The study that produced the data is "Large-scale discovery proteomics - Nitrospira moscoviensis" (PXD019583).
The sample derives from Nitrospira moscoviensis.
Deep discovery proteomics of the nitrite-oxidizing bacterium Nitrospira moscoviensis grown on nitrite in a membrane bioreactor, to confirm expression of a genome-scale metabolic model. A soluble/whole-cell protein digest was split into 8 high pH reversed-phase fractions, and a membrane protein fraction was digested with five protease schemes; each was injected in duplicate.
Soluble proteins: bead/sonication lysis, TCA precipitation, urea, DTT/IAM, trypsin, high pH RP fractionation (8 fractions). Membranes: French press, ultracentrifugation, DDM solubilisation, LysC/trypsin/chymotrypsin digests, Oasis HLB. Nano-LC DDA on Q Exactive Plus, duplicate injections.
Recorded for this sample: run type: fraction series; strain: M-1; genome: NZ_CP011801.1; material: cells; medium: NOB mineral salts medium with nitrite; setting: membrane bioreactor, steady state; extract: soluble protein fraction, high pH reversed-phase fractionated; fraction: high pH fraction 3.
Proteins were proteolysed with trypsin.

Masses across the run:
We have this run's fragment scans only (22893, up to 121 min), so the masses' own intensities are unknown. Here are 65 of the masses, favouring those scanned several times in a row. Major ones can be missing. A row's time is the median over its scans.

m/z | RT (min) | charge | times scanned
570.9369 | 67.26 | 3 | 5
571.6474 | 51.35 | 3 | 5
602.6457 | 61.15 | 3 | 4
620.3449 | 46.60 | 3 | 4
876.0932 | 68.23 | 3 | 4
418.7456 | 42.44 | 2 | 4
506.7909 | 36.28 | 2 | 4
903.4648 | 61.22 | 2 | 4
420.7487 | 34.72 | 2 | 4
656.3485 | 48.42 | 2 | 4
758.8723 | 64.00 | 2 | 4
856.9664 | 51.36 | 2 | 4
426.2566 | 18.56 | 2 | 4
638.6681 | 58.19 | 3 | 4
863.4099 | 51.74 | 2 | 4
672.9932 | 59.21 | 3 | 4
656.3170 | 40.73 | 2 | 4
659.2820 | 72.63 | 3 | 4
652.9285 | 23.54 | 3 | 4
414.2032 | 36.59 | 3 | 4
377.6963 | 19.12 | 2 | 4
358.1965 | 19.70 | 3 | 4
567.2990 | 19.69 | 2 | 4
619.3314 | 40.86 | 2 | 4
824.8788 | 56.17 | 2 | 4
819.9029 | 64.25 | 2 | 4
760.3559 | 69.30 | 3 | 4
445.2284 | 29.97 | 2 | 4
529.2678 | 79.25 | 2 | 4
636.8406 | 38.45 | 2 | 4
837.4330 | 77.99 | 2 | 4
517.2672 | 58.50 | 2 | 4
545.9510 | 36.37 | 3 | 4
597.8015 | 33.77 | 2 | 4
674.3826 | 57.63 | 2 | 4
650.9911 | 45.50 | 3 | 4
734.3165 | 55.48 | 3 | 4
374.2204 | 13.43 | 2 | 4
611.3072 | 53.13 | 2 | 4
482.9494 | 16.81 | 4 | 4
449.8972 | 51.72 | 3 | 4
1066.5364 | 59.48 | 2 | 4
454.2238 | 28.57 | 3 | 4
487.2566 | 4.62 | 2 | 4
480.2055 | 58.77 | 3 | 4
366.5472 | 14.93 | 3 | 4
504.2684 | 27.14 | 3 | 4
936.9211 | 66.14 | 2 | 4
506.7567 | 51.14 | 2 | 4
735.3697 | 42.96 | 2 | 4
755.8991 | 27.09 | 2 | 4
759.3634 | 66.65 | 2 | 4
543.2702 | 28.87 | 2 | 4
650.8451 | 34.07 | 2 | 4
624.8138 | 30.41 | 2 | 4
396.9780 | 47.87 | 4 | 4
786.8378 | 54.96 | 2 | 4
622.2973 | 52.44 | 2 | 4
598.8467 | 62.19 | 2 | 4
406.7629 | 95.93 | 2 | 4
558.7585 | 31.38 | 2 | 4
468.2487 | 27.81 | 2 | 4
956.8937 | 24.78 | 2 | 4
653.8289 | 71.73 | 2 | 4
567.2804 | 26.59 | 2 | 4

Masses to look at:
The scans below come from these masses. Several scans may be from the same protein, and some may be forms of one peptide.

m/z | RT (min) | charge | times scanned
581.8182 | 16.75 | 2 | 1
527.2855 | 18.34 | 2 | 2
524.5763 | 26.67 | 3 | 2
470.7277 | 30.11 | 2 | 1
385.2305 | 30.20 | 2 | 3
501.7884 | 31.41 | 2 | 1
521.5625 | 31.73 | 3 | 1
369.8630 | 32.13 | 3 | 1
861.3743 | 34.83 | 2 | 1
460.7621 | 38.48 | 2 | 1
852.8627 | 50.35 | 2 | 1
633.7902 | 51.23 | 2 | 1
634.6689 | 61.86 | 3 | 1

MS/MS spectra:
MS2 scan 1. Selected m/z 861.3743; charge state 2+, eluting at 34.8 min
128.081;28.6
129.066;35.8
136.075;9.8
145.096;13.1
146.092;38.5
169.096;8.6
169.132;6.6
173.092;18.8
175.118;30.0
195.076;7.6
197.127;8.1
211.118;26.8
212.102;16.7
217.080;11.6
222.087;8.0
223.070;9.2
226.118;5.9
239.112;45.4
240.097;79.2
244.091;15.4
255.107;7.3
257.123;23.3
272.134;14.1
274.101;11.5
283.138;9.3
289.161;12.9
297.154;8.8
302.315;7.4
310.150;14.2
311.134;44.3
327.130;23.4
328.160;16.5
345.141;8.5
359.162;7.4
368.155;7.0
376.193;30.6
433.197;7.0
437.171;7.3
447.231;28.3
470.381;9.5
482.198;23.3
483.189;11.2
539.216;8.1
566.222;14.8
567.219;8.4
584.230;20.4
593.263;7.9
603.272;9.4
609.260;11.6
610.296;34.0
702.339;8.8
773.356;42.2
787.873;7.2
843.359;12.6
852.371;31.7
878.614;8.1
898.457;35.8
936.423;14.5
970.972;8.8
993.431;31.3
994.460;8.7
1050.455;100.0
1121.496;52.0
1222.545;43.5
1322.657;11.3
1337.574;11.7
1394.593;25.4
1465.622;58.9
Proposed peptide: QQAGDTAGGYYYASNR [confident]
Source protein: Putative cyclase (NITMOv2_2228, A0A0K2GCQ4)
Annotated peaks: 129.066 (internal-AG) | 136.075 (Imm-Y) | 145.096 (internal-TA-CO) | 173.092 (internal-TA) | 175.118 (y1) | 217.080 (internal-DT) | 239.112 (b2-H2O) | 240.097 (b2-NH3) | 244.091 (internal-AGD) | 257.123 (b2) | 272.134 (y2-NH3) | 274.101 (internal-GDT) | 289.161 (y2) | 310.150 (b3-H2O) | 311.134 (b3-NH3) | 327.130 (internal-YY) | 328.160 (b3) | 345.141 (internal-AGDT) | 359.162 (y3-NH3) | 368.155 (b4-NH3) | 376.193 (y3) | 447.231 (y4) | 482.198 (b5-H2O) | 584.230 (b6-NH3) | 593.263 (y5-NH3) | 610.296 (y5) | 773.356 (y6) | 852.371 (precursor-H2O^2) | 936.423 (y7) | 993.431 (y8) | 1050.455 (y9) | 1121.496 (y10) | 1222.545 (y11) | 1337.574 (y12) | 1394.593 (y13) | 1465.622 (y14)

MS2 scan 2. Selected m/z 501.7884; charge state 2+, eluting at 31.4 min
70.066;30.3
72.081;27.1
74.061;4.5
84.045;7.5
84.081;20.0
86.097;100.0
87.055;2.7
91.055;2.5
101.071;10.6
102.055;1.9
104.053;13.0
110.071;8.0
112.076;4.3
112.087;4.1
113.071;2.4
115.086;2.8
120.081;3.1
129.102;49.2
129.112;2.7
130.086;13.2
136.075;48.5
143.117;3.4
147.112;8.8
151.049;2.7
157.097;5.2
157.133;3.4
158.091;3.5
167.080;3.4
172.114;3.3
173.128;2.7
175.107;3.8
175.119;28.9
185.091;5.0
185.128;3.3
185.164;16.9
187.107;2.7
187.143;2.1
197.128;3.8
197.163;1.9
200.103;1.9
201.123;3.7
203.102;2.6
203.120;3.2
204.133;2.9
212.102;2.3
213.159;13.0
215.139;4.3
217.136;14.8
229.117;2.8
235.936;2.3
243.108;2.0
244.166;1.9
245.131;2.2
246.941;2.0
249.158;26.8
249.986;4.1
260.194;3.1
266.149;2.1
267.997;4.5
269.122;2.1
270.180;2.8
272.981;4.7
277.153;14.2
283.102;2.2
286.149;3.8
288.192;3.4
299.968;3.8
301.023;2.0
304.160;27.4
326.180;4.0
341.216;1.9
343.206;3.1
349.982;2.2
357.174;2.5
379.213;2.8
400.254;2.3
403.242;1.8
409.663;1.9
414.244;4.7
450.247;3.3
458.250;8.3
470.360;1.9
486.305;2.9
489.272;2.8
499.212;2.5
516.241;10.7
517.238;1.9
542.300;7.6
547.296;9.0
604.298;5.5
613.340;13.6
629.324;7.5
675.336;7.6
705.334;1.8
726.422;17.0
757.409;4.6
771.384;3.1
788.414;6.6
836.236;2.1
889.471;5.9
Proposed peptide: IYLAQAPAR [confident]
Source protein: Putative Vitamin B12 import system, periplasmic binding protein BtuF (NITMOv2_1827, A0A0K2GCB6)
Annotated peaks: 70.066 (Imm-P) | 84.045 (Imm-Q-NH3) | 86.097 (Imm-L/I) | 101.071 (Imm-Q) | 112.087 (Imm-R-NH3) | 129.112 (Imm-R) | 136.075 (Imm-Y) | 158.091 (y1-NH3) | 175.119 (y1) | 249.158 (a2) | 277.153 (b2) | 326.180 (y3-NH3) | 343.206 (y3) | 414.244 (y4) | 542.300 (y5) | 613.340 (y6) | 726.422 (y7)

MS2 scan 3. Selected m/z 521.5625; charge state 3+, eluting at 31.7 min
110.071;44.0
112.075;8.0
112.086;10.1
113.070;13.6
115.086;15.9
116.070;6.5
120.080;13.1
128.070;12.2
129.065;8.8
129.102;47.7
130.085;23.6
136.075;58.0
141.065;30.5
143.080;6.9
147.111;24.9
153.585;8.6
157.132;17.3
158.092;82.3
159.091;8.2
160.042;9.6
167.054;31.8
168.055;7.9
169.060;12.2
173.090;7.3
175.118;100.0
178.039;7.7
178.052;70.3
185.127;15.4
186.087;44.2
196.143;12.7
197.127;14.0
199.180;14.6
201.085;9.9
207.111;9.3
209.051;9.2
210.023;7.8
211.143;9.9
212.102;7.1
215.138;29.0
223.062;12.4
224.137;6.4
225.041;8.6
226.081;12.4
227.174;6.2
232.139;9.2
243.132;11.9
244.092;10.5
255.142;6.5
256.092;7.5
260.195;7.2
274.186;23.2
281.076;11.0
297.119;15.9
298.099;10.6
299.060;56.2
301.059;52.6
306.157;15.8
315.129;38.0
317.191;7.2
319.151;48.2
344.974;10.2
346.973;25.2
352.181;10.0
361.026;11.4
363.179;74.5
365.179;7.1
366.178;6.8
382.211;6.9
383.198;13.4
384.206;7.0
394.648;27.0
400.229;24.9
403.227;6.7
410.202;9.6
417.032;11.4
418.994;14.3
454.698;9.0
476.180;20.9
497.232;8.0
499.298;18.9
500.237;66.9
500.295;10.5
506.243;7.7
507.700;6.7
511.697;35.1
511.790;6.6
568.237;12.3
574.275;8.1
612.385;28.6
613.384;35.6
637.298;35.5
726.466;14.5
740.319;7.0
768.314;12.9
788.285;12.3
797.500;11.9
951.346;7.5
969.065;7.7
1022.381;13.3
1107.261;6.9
Proposed peptide: NAEIIAYC(+47.98)HHGMR [fairly confident]
Source protein: Putative Thiosulfate sulfurtransferase GlpE (NITMOv2_4164, A0A0K2GI61)
Annotated peaks: 110.071 (Imm-H) | 112.086 (Imm-R-NH3) | 136.075 (Imm-Y) | 153.585 (y2^2) | 157.132 (internal-IA-CO) | 158.092 (a2) | 169.060 (b2-NH3) | 173.090 (internal-AE-CO) | 175.118 (y1) | 185.127 (internal-IA) | 186.087 (b2) | 199.180 (internal-II-CO) | 201.085 (internal-AE) | 215.138 (internal-EI-CO) | 227.174 (internal-II) | 243.132 (internal-EI) | 297.119 (b3-H2O) | 298.099 (b3-NH3) | 306.157 (y2) | 315.129 (b3) | 319.151 (y5^2) | 363.179 (y3) | 394.648 (y6^2) | 410.202 (b4-H2O) | 476.180 (y7^2) | 500.237 (y4) | 511.697 (y8^2) | 568.237 (y9^2) | 637.298 (y5) | 788.285 (y6) | 951.346 (y7) | 1022.381 (y8)

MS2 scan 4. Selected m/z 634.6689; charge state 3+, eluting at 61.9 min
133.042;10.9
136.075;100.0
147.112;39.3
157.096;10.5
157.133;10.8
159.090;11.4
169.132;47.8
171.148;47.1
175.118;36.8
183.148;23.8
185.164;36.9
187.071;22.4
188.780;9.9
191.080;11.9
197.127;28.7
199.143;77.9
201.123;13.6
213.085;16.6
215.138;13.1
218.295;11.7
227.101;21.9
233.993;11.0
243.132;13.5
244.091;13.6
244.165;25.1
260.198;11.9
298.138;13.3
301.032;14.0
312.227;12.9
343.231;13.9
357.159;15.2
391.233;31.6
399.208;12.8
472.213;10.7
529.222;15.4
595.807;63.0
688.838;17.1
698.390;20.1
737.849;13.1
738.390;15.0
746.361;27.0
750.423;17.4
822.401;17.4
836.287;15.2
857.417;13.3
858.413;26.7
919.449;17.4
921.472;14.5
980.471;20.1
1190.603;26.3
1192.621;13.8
Proposed peptide: VVLVN(+0.98)GEPLDDKAFTQR [leaning]
Source protein: Signal peptidase I (lepB, A0A0K2GFH6), if the peptide is right
Annotated peaks: 171.148 (a2) | 175.118 (y1) | 199.143 (b2) | 312.227 (b3) | 595.807 (y10^2) | 688.838 (y12^2) | 737.849 (y13-NH3^2) | 746.361 (y13^2) | 750.423 (y6) | 980.471 (y8) | 1190.603 (y10)

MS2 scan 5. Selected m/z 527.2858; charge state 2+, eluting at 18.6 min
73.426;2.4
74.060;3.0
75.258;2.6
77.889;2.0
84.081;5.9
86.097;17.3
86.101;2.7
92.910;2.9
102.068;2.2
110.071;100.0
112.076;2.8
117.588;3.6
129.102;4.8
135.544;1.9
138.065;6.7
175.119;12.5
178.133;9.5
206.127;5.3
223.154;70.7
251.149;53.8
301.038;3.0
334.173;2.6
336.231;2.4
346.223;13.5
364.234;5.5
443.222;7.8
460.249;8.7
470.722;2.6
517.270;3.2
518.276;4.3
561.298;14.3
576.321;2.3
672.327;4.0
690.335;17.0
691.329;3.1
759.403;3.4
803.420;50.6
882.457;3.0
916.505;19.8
Proposed peptide: HLIETPTSR [confident]
Source protein: Putative RNA-metabolising metallo-beta-lactamase (NITMOv2_0242, A0A0K2G6T0)
Annotated peaks: 74.060 (Imm-T) | 86.097 (Imm-L/I) | 110.071 (Imm-H) | 175.119 (y1) | 223.154 (a2) | 251.149 (b2) | 346.223 (b3-H2O) | 364.234 (b3) | 443.222 (y4-NH3) | 460.249 (y4) | 518.276 (precursor-H2O^2) | 561.298 (y5) | 672.327 (y6-H2O) | 690.335 (y6) | 803.420 (y7) | 916.505 (y8)

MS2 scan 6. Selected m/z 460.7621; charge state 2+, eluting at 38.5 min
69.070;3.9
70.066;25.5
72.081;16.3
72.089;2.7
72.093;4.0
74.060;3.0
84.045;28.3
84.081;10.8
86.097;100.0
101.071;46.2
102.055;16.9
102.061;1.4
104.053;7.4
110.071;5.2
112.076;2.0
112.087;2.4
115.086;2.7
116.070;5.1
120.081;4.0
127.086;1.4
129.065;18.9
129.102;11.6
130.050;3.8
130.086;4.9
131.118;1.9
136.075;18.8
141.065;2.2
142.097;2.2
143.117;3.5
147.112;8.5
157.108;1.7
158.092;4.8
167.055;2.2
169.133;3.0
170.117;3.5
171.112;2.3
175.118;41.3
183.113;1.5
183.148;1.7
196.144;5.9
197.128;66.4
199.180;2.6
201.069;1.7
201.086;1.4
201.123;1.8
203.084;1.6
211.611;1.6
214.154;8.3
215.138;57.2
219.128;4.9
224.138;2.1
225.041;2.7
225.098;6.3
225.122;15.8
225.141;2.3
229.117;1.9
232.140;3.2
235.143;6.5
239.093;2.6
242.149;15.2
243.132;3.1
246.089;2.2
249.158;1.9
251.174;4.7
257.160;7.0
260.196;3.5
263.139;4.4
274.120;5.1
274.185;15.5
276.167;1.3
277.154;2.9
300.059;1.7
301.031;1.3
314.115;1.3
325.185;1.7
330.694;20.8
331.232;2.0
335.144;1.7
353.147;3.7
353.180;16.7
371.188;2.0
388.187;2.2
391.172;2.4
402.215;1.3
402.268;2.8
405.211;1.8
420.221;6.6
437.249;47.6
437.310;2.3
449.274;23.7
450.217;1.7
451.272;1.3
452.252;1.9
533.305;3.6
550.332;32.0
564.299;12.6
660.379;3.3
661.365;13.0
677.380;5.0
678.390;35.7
Proposed peptide: EIQIYVR [confident]
Source protein: Addiction module killer protein (NITMOv2_0924, A0A0K2G8S4)
Annotated peaks: 72.081 (Imm-V) | 84.045 (Imm-E-H2O) | 86.097 (Imm-L/I) | 101.071 (Imm-Q) | 102.055 (a1) | 112.087 (Imm-R-NH3) | 136.075 (Imm-Y) | 157.108 (y1-H2O) | 158.092 (y1-NH3) | 175.118 (y1) | 214.154 (internal-IQ-CO) | 215.138 (a2) | 225.122 (b2-H2O) | 235.143 (internal-YV-CO) | 242.149 (internal-IQ) | 243.132 (b2) | 249.158 (internal-IY-CO) | 257.160 (y2-NH3) | 263.139 (internal-YV) | 274.185 (y2) | 277.154 (internal-IY) | 353.180 (b3-H2O) | 371.188 (b3) | 405.211 (internal-QIY) | 420.221 (y3-NH3) | 437.249 (y3) | 452.252 (precursor-NH3^2) | 533.305 (y4-NH3) | 550.332 (y4) | 661.365 (y5-NH3) | 678.390 (y5)

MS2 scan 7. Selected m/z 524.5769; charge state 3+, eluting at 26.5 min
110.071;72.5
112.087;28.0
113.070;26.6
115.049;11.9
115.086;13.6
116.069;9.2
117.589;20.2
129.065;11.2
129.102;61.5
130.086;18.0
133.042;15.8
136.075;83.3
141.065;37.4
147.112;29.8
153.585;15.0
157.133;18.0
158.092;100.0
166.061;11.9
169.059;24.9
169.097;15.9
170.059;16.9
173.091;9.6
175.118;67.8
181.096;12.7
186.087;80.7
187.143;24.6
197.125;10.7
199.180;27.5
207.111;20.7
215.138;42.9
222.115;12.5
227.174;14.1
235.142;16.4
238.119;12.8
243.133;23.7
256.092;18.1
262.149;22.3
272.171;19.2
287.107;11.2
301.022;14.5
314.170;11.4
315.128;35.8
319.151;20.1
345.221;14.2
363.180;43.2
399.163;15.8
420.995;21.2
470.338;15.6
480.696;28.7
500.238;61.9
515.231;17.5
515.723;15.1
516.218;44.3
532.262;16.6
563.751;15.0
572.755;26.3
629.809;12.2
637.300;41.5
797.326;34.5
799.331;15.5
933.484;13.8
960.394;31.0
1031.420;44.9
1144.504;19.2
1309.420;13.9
Compared with scan 3, the neutral mass is about 9.04 Da heavier. The peaks in common include that scan's b2, b3, y1, y2^2, y3, y4, y5 and y5^2. Moved by the same mass, divided by the ion's charge: that scan's y6 to 797.326, y6^2 to 399.163, y7 to 960.394, y7^2 to 480.696, y8 to 1031.420.
Proposed peptide: NAEIIAYC(+57.02)HHGMR [confident]
Source protein: Putative Thiosulfate sulfurtransferase GlpE (NITMOv2_4164, A0A0K2GI61)
Annotated peaks: 110.071 (Imm-H) | 112.087 (Imm-R-NH3) | 133.042 (Imm-C(cam)) | 136.075 (Imm-Y) | 153.585 (y2^2) | 158.092 (a2) | 169.059 (b2-NH3) | 175.118 (y1) | 186.087 (b2) | 199.180 (internal-II-CO) | 215.138 (internal-EI-CO) | 227.174 (internal-II) | 243.133 (internal-EI) | 314.170 (internal-AEI) | 315.128 (b3) | 319.151 (y5^2) | 363.180 (y3) | 399.163 (y6^2) | 480.696 (y7^2) | 500.238 (y4) | 516.218 (y8^2) | 572.755 (y9^2) | 637.300 (y5) | 797.326 (y6) | 960.394 (y7) | 1031.420 (y8) | 1144.504 (y9)

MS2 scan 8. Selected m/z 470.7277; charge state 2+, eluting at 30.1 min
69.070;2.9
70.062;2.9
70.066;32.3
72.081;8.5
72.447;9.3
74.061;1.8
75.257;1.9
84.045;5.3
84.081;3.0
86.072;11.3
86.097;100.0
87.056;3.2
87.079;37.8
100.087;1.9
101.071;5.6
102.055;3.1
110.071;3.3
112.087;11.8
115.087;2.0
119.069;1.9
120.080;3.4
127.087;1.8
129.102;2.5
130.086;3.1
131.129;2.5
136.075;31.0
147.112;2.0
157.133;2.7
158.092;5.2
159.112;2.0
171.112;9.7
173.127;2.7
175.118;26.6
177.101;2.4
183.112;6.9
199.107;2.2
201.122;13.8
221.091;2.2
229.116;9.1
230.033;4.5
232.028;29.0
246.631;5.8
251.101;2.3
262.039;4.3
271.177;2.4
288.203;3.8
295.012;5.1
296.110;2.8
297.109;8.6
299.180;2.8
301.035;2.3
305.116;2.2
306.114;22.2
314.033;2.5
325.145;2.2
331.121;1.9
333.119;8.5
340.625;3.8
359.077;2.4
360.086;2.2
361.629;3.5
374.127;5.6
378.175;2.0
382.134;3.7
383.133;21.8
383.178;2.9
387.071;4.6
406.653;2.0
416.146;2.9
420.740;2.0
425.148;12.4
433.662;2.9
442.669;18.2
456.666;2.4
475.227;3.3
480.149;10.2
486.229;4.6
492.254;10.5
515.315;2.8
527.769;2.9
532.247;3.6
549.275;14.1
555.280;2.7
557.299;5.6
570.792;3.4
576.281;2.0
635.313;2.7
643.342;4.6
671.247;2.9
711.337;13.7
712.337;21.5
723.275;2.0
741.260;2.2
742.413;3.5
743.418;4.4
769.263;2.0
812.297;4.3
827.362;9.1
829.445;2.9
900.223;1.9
Proposed peptide: IDYGPGYR [fairly confident]
Source protein: Addiction module killer protein (NITMOv2_0924, A0A0K2G8S4)
Annotated peaks: 70.066 (Imm-P) | 86.097 (Imm-L/I) | 112.087 (Imm-R-NH3) | 136.075 (Imm-Y) | 158.092 (y1-NH3) | 175.118 (y1) | 201.122 (a2) | 229.116 (b2) | 246.631 (y4^2) | 378.175 (y3-NH3) | 475.227 (y4-NH3) | 492.254 (y4) | 532.247 (y5-NH3) | 549.275 (y5) | 712.337 (y6) | 827.362 (y7)

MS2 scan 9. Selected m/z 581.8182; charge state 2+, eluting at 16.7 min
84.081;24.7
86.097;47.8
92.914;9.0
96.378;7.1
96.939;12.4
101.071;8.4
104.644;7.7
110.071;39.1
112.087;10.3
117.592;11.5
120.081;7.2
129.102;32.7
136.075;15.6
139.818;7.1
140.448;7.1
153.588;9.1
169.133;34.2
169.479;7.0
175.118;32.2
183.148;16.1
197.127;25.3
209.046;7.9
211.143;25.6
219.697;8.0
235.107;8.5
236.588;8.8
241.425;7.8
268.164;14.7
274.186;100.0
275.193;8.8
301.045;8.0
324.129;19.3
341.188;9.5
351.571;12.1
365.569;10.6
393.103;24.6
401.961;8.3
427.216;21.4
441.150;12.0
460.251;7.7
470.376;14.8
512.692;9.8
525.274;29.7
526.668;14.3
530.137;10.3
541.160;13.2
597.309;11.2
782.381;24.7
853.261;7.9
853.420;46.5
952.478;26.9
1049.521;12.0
Proposed peptide: IPVAGQHADVR [confident]
Source protein: Glycogen synthase (glgA, A0A0K2GFS6)
Annotated peaks: 86.097 (Imm-L/I) | 101.071 (Imm-Q) | 110.071 (Imm-H) | 112.087 (Imm-R-NH3) | 169.133 (internal-PV-CO) | 175.118 (y1) | 183.148 (a2) | 197.127 (internal-PV) | 211.143 (b2) | 268.164 (internal-PVA) | 274.186 (y2) | 324.129 (internal-HAD) | 427.216 (y8^2) | 460.251 (y4) | 525.274 (y10^2) | 597.309 (y5) | 782.381 (y7) | 853.420 (y8) | 952.478 (y9)

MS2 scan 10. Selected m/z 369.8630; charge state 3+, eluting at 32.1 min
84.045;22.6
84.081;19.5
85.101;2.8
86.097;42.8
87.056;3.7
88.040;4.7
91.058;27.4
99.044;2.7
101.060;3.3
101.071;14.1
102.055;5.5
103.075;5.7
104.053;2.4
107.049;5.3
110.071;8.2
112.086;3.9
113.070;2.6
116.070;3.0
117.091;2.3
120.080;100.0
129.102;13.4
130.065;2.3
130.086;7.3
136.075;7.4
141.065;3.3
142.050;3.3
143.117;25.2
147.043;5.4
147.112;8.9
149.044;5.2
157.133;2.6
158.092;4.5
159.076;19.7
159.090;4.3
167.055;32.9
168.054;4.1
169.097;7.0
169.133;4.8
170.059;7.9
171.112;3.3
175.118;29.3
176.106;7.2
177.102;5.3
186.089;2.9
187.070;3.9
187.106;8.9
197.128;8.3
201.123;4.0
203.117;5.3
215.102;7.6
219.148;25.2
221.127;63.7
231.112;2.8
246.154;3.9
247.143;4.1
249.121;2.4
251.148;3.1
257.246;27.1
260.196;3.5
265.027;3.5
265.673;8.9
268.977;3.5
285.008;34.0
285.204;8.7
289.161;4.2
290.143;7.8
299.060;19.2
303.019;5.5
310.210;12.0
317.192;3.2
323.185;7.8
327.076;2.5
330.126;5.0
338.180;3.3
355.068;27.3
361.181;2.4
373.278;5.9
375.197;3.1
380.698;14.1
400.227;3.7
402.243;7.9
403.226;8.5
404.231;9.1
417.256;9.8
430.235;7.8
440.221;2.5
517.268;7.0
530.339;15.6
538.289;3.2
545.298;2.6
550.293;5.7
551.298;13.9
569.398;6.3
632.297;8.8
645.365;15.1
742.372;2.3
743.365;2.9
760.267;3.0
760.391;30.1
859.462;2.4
Proposed peptide: TFVDDLNRK [confident]
Source protein: Putative Vitamin B12 import system, periplasmic binding protein BtuF (NITMOv2_1827, A0A0K2GCB6)
Annotated peaks: 84.081 (Imm-K-NH3) | 86.097 (Imm-L/I) | 87.056 (Imm-N) | 88.040 (Imm-D) | 112.086 (Imm-R-NH3) | 120.080 (Imm-F) | 129.102 (y1-H2O) | 130.086 (y1-NH3) | 147.112 (y1) | 221.127 (a2) | 231.112 (b2-H2O) | 249.121 (b2) | 265.673 (y4^2) | 285.204 (y2-H2O) | 323.185 (y5^2) | 330.126 (internal-VDD) | 380.698 (y6^2) | 400.227 (y3-NH3) | 417.256 (y3) | 430.235 (y7^2) | 530.339 (y4) | 645.365 (y5) | 743.365 (y6-NH3) | 760.391 (y6) | 859.462 (y7)

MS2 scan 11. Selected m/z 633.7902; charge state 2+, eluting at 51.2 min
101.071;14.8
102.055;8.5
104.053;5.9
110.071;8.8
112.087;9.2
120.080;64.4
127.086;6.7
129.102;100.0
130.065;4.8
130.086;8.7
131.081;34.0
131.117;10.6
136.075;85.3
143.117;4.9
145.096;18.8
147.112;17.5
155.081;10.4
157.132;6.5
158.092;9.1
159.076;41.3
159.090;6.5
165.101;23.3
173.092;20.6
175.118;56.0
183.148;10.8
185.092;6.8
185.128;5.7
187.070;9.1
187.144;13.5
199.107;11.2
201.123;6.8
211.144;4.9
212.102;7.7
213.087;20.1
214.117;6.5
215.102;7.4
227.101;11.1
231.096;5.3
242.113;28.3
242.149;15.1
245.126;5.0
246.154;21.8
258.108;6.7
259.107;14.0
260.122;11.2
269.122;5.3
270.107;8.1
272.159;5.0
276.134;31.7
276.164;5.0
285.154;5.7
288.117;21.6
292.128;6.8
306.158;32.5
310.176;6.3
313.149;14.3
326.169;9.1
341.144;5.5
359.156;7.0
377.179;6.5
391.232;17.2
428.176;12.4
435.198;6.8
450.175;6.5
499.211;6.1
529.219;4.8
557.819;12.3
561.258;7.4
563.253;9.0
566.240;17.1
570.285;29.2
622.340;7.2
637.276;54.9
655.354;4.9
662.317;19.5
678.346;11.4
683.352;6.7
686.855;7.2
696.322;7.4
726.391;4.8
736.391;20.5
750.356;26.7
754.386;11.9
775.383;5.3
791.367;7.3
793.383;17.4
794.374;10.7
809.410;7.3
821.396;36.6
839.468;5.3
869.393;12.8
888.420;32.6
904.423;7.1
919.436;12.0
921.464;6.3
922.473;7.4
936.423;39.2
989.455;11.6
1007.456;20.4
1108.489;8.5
Proposed peptide: SATADALAMEMR [confident]
Source protein: Putative Vitamin B12 import system, periplasmic binding protein BtuF (NITMOv2_1827, A0A0K2GCB6)
Annotated peaks: 102.055 (Imm-E) | 104.053 (Imm-M) | 112.087 (Imm-R-NH3) | 131.081 (a2) | 158.092 (y1-NH3) | 159.076 (b2) | 175.118 (y1) | 242.113 (b3-H2O) | 258.108 (internal-ADA) | 260.122 (b3) | 270.107 (internal-TAD-H2O) | 288.117 (internal-TAD) | 306.158 (y2) | 313.149 (b4-H2O) | 359.156 (internal-ATAD) | 428.176 (b5-H2O) | 435.198 (y3) | 499.211 (b6-H2O) | 566.240 (y4) | 637.276 (y5) | 750.356 (y6) | 821.396 (y7) | 936.423 (y8) | 989.455 (y9-H2O) | 1007.456 (y9)

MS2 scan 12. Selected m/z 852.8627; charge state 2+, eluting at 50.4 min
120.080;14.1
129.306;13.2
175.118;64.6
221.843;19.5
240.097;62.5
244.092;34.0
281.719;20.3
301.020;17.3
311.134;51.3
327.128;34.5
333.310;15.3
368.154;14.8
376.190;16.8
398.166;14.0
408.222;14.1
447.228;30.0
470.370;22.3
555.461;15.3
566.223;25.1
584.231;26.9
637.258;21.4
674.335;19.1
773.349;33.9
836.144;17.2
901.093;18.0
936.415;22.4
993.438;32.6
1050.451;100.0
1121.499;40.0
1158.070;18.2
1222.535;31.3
Relative to scan 1, the neutral mass is about 17.02 Da lighter. Recurring here: scan 1's y3, y4, y6, y7, y8, y9, y10 and y11. Moved by the same mass: scan 1's b2 to 240.097, b3 to 311.134.
Proposed peptide: (-17.03)-QQAGDTAGGYYYASNR [confident]
Source protein: Putative cyclase (NITMOv2_2228, A0A0K2GCQ4)
Annotated peaks: 175.118 (y1) | 240.097 (b2) | 244.092 (internal-AGD) | 311.134 (b3) | 368.154 (b4) | 376.190 (y3) | 398.166 (internal-YYA) | 447.228 (y4) | 566.223 (b6-H2O) | 584.231 (b6) | 637.258 (b7-H2O) | 773.349 (y6) | 936.415 (y7) | 993.438 (y8) | 1050.451 (y9) | 1121.499 (y10) | 1222.535 (y11)

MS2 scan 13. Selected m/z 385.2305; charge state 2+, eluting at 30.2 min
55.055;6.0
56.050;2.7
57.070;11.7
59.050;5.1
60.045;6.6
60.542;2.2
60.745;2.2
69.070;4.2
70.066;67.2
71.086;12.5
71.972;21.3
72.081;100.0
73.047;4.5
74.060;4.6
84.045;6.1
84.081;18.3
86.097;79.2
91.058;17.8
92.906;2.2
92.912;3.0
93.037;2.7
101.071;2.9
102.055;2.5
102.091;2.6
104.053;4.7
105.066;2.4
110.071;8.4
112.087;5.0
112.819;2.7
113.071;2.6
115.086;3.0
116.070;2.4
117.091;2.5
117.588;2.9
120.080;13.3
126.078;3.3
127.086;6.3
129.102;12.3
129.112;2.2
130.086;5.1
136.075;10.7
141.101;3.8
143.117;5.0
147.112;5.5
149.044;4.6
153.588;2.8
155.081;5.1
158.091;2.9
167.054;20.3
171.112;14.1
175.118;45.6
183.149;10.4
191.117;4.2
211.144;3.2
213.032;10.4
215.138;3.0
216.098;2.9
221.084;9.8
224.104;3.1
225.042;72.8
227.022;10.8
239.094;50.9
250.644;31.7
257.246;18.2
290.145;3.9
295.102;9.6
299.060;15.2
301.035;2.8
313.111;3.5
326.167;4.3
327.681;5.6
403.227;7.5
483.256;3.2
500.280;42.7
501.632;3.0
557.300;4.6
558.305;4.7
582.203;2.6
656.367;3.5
Proposed peptide: LGVPIDR [confident]
Source protein: DUF218 domain-containing protein (NITMOv2_4013, A0A0K2GIF6)
Annotated peaks: 70.066 (Imm-P) | 72.081 (Imm-V) | 86.097 (Imm-L/I) | 112.087 (Imm-R-NH3) | 129.112 (Imm-R) | 143.117 (a2) | 158.091 (y1-NH3) | 171.112 (b2) | 175.118 (y1) | 183.149 (internal-PI-CO) | 211.144 (internal-PI) | 250.644 (y4^2) | 290.145 (y2) | 326.167 (internal-PID) | 403.227 (y3) | 483.256 (y4-NH3) | 500.280 (y4) | 656.367 (y6)

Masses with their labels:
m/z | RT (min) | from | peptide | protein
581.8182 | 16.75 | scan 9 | IPVAGQHADVR | glgA
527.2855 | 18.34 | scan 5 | HLIETPTSR | Putative RNA-metabolising metallo-beta-lactamase (A0A0K2G6T0)
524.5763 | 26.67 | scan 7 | NAEIIAYC(+57.02)HHGMR | Putative Thiosulfate sulfurtransferase GlpE (A0A0K2GI61)
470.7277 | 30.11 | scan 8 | IDYGPGYR | Addiction module killer protein (A0A0K2G8S4)
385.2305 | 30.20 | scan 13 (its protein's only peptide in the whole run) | LGVPIDR | DUF218 domain-containing protein (A0A0K2GIF6) (rests on one peptide)
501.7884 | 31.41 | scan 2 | IYLAQAPAR | Putative Vitamin B12 import system, periplasmic binding protein BtuF (A0A0K2GCB6)
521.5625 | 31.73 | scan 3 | NAEIIAYC(+47.98)HHGMR | Putative Thiosulfate sulfurtransferase GlpE (A0A0K2GI61)
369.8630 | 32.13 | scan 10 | TFVDDLNRK | Putative Vitamin B12 import system, periplasmic binding protein BtuF (A0A0K2GCB6)
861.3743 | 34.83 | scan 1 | QQAGDTAGGYYYASNR | Putative cyclase (A0A0K2GCQ4)
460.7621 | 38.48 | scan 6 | EIQIYVR | Addiction module killer protein (A0A0K2G8S4)
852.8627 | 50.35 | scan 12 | (-17.03)-QQAGDTAGGYYYASNR | Putative cyclase (A0A0K2GCQ4)
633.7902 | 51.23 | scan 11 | SATADALAMEMR | Putative Vitamin B12 import system, periplasmic binding protein BtuF (A0A0K2GCB6)
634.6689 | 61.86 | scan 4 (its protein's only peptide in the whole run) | VVLVN(+0.98)GEPLDDKAFTQR (uncertain) | lepB, if the peptide is right (rests on one peptide)

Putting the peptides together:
- Scans 2, 10 and 11: 3 peptides of Putative Vitamin B12 import system, periplasmic binding protein BtuF (NITMOv2_1827, A0A0K2GCB6). These scans cover residues 22-39 and 144-155 of its 290 residues.
- Scans 6 and 8: 2 peptides of Addiction module killer protein (NITMOv2_0924, A0A0K2G8S4). These scans cover residues 9-15 and 65-72 of its 111 residues.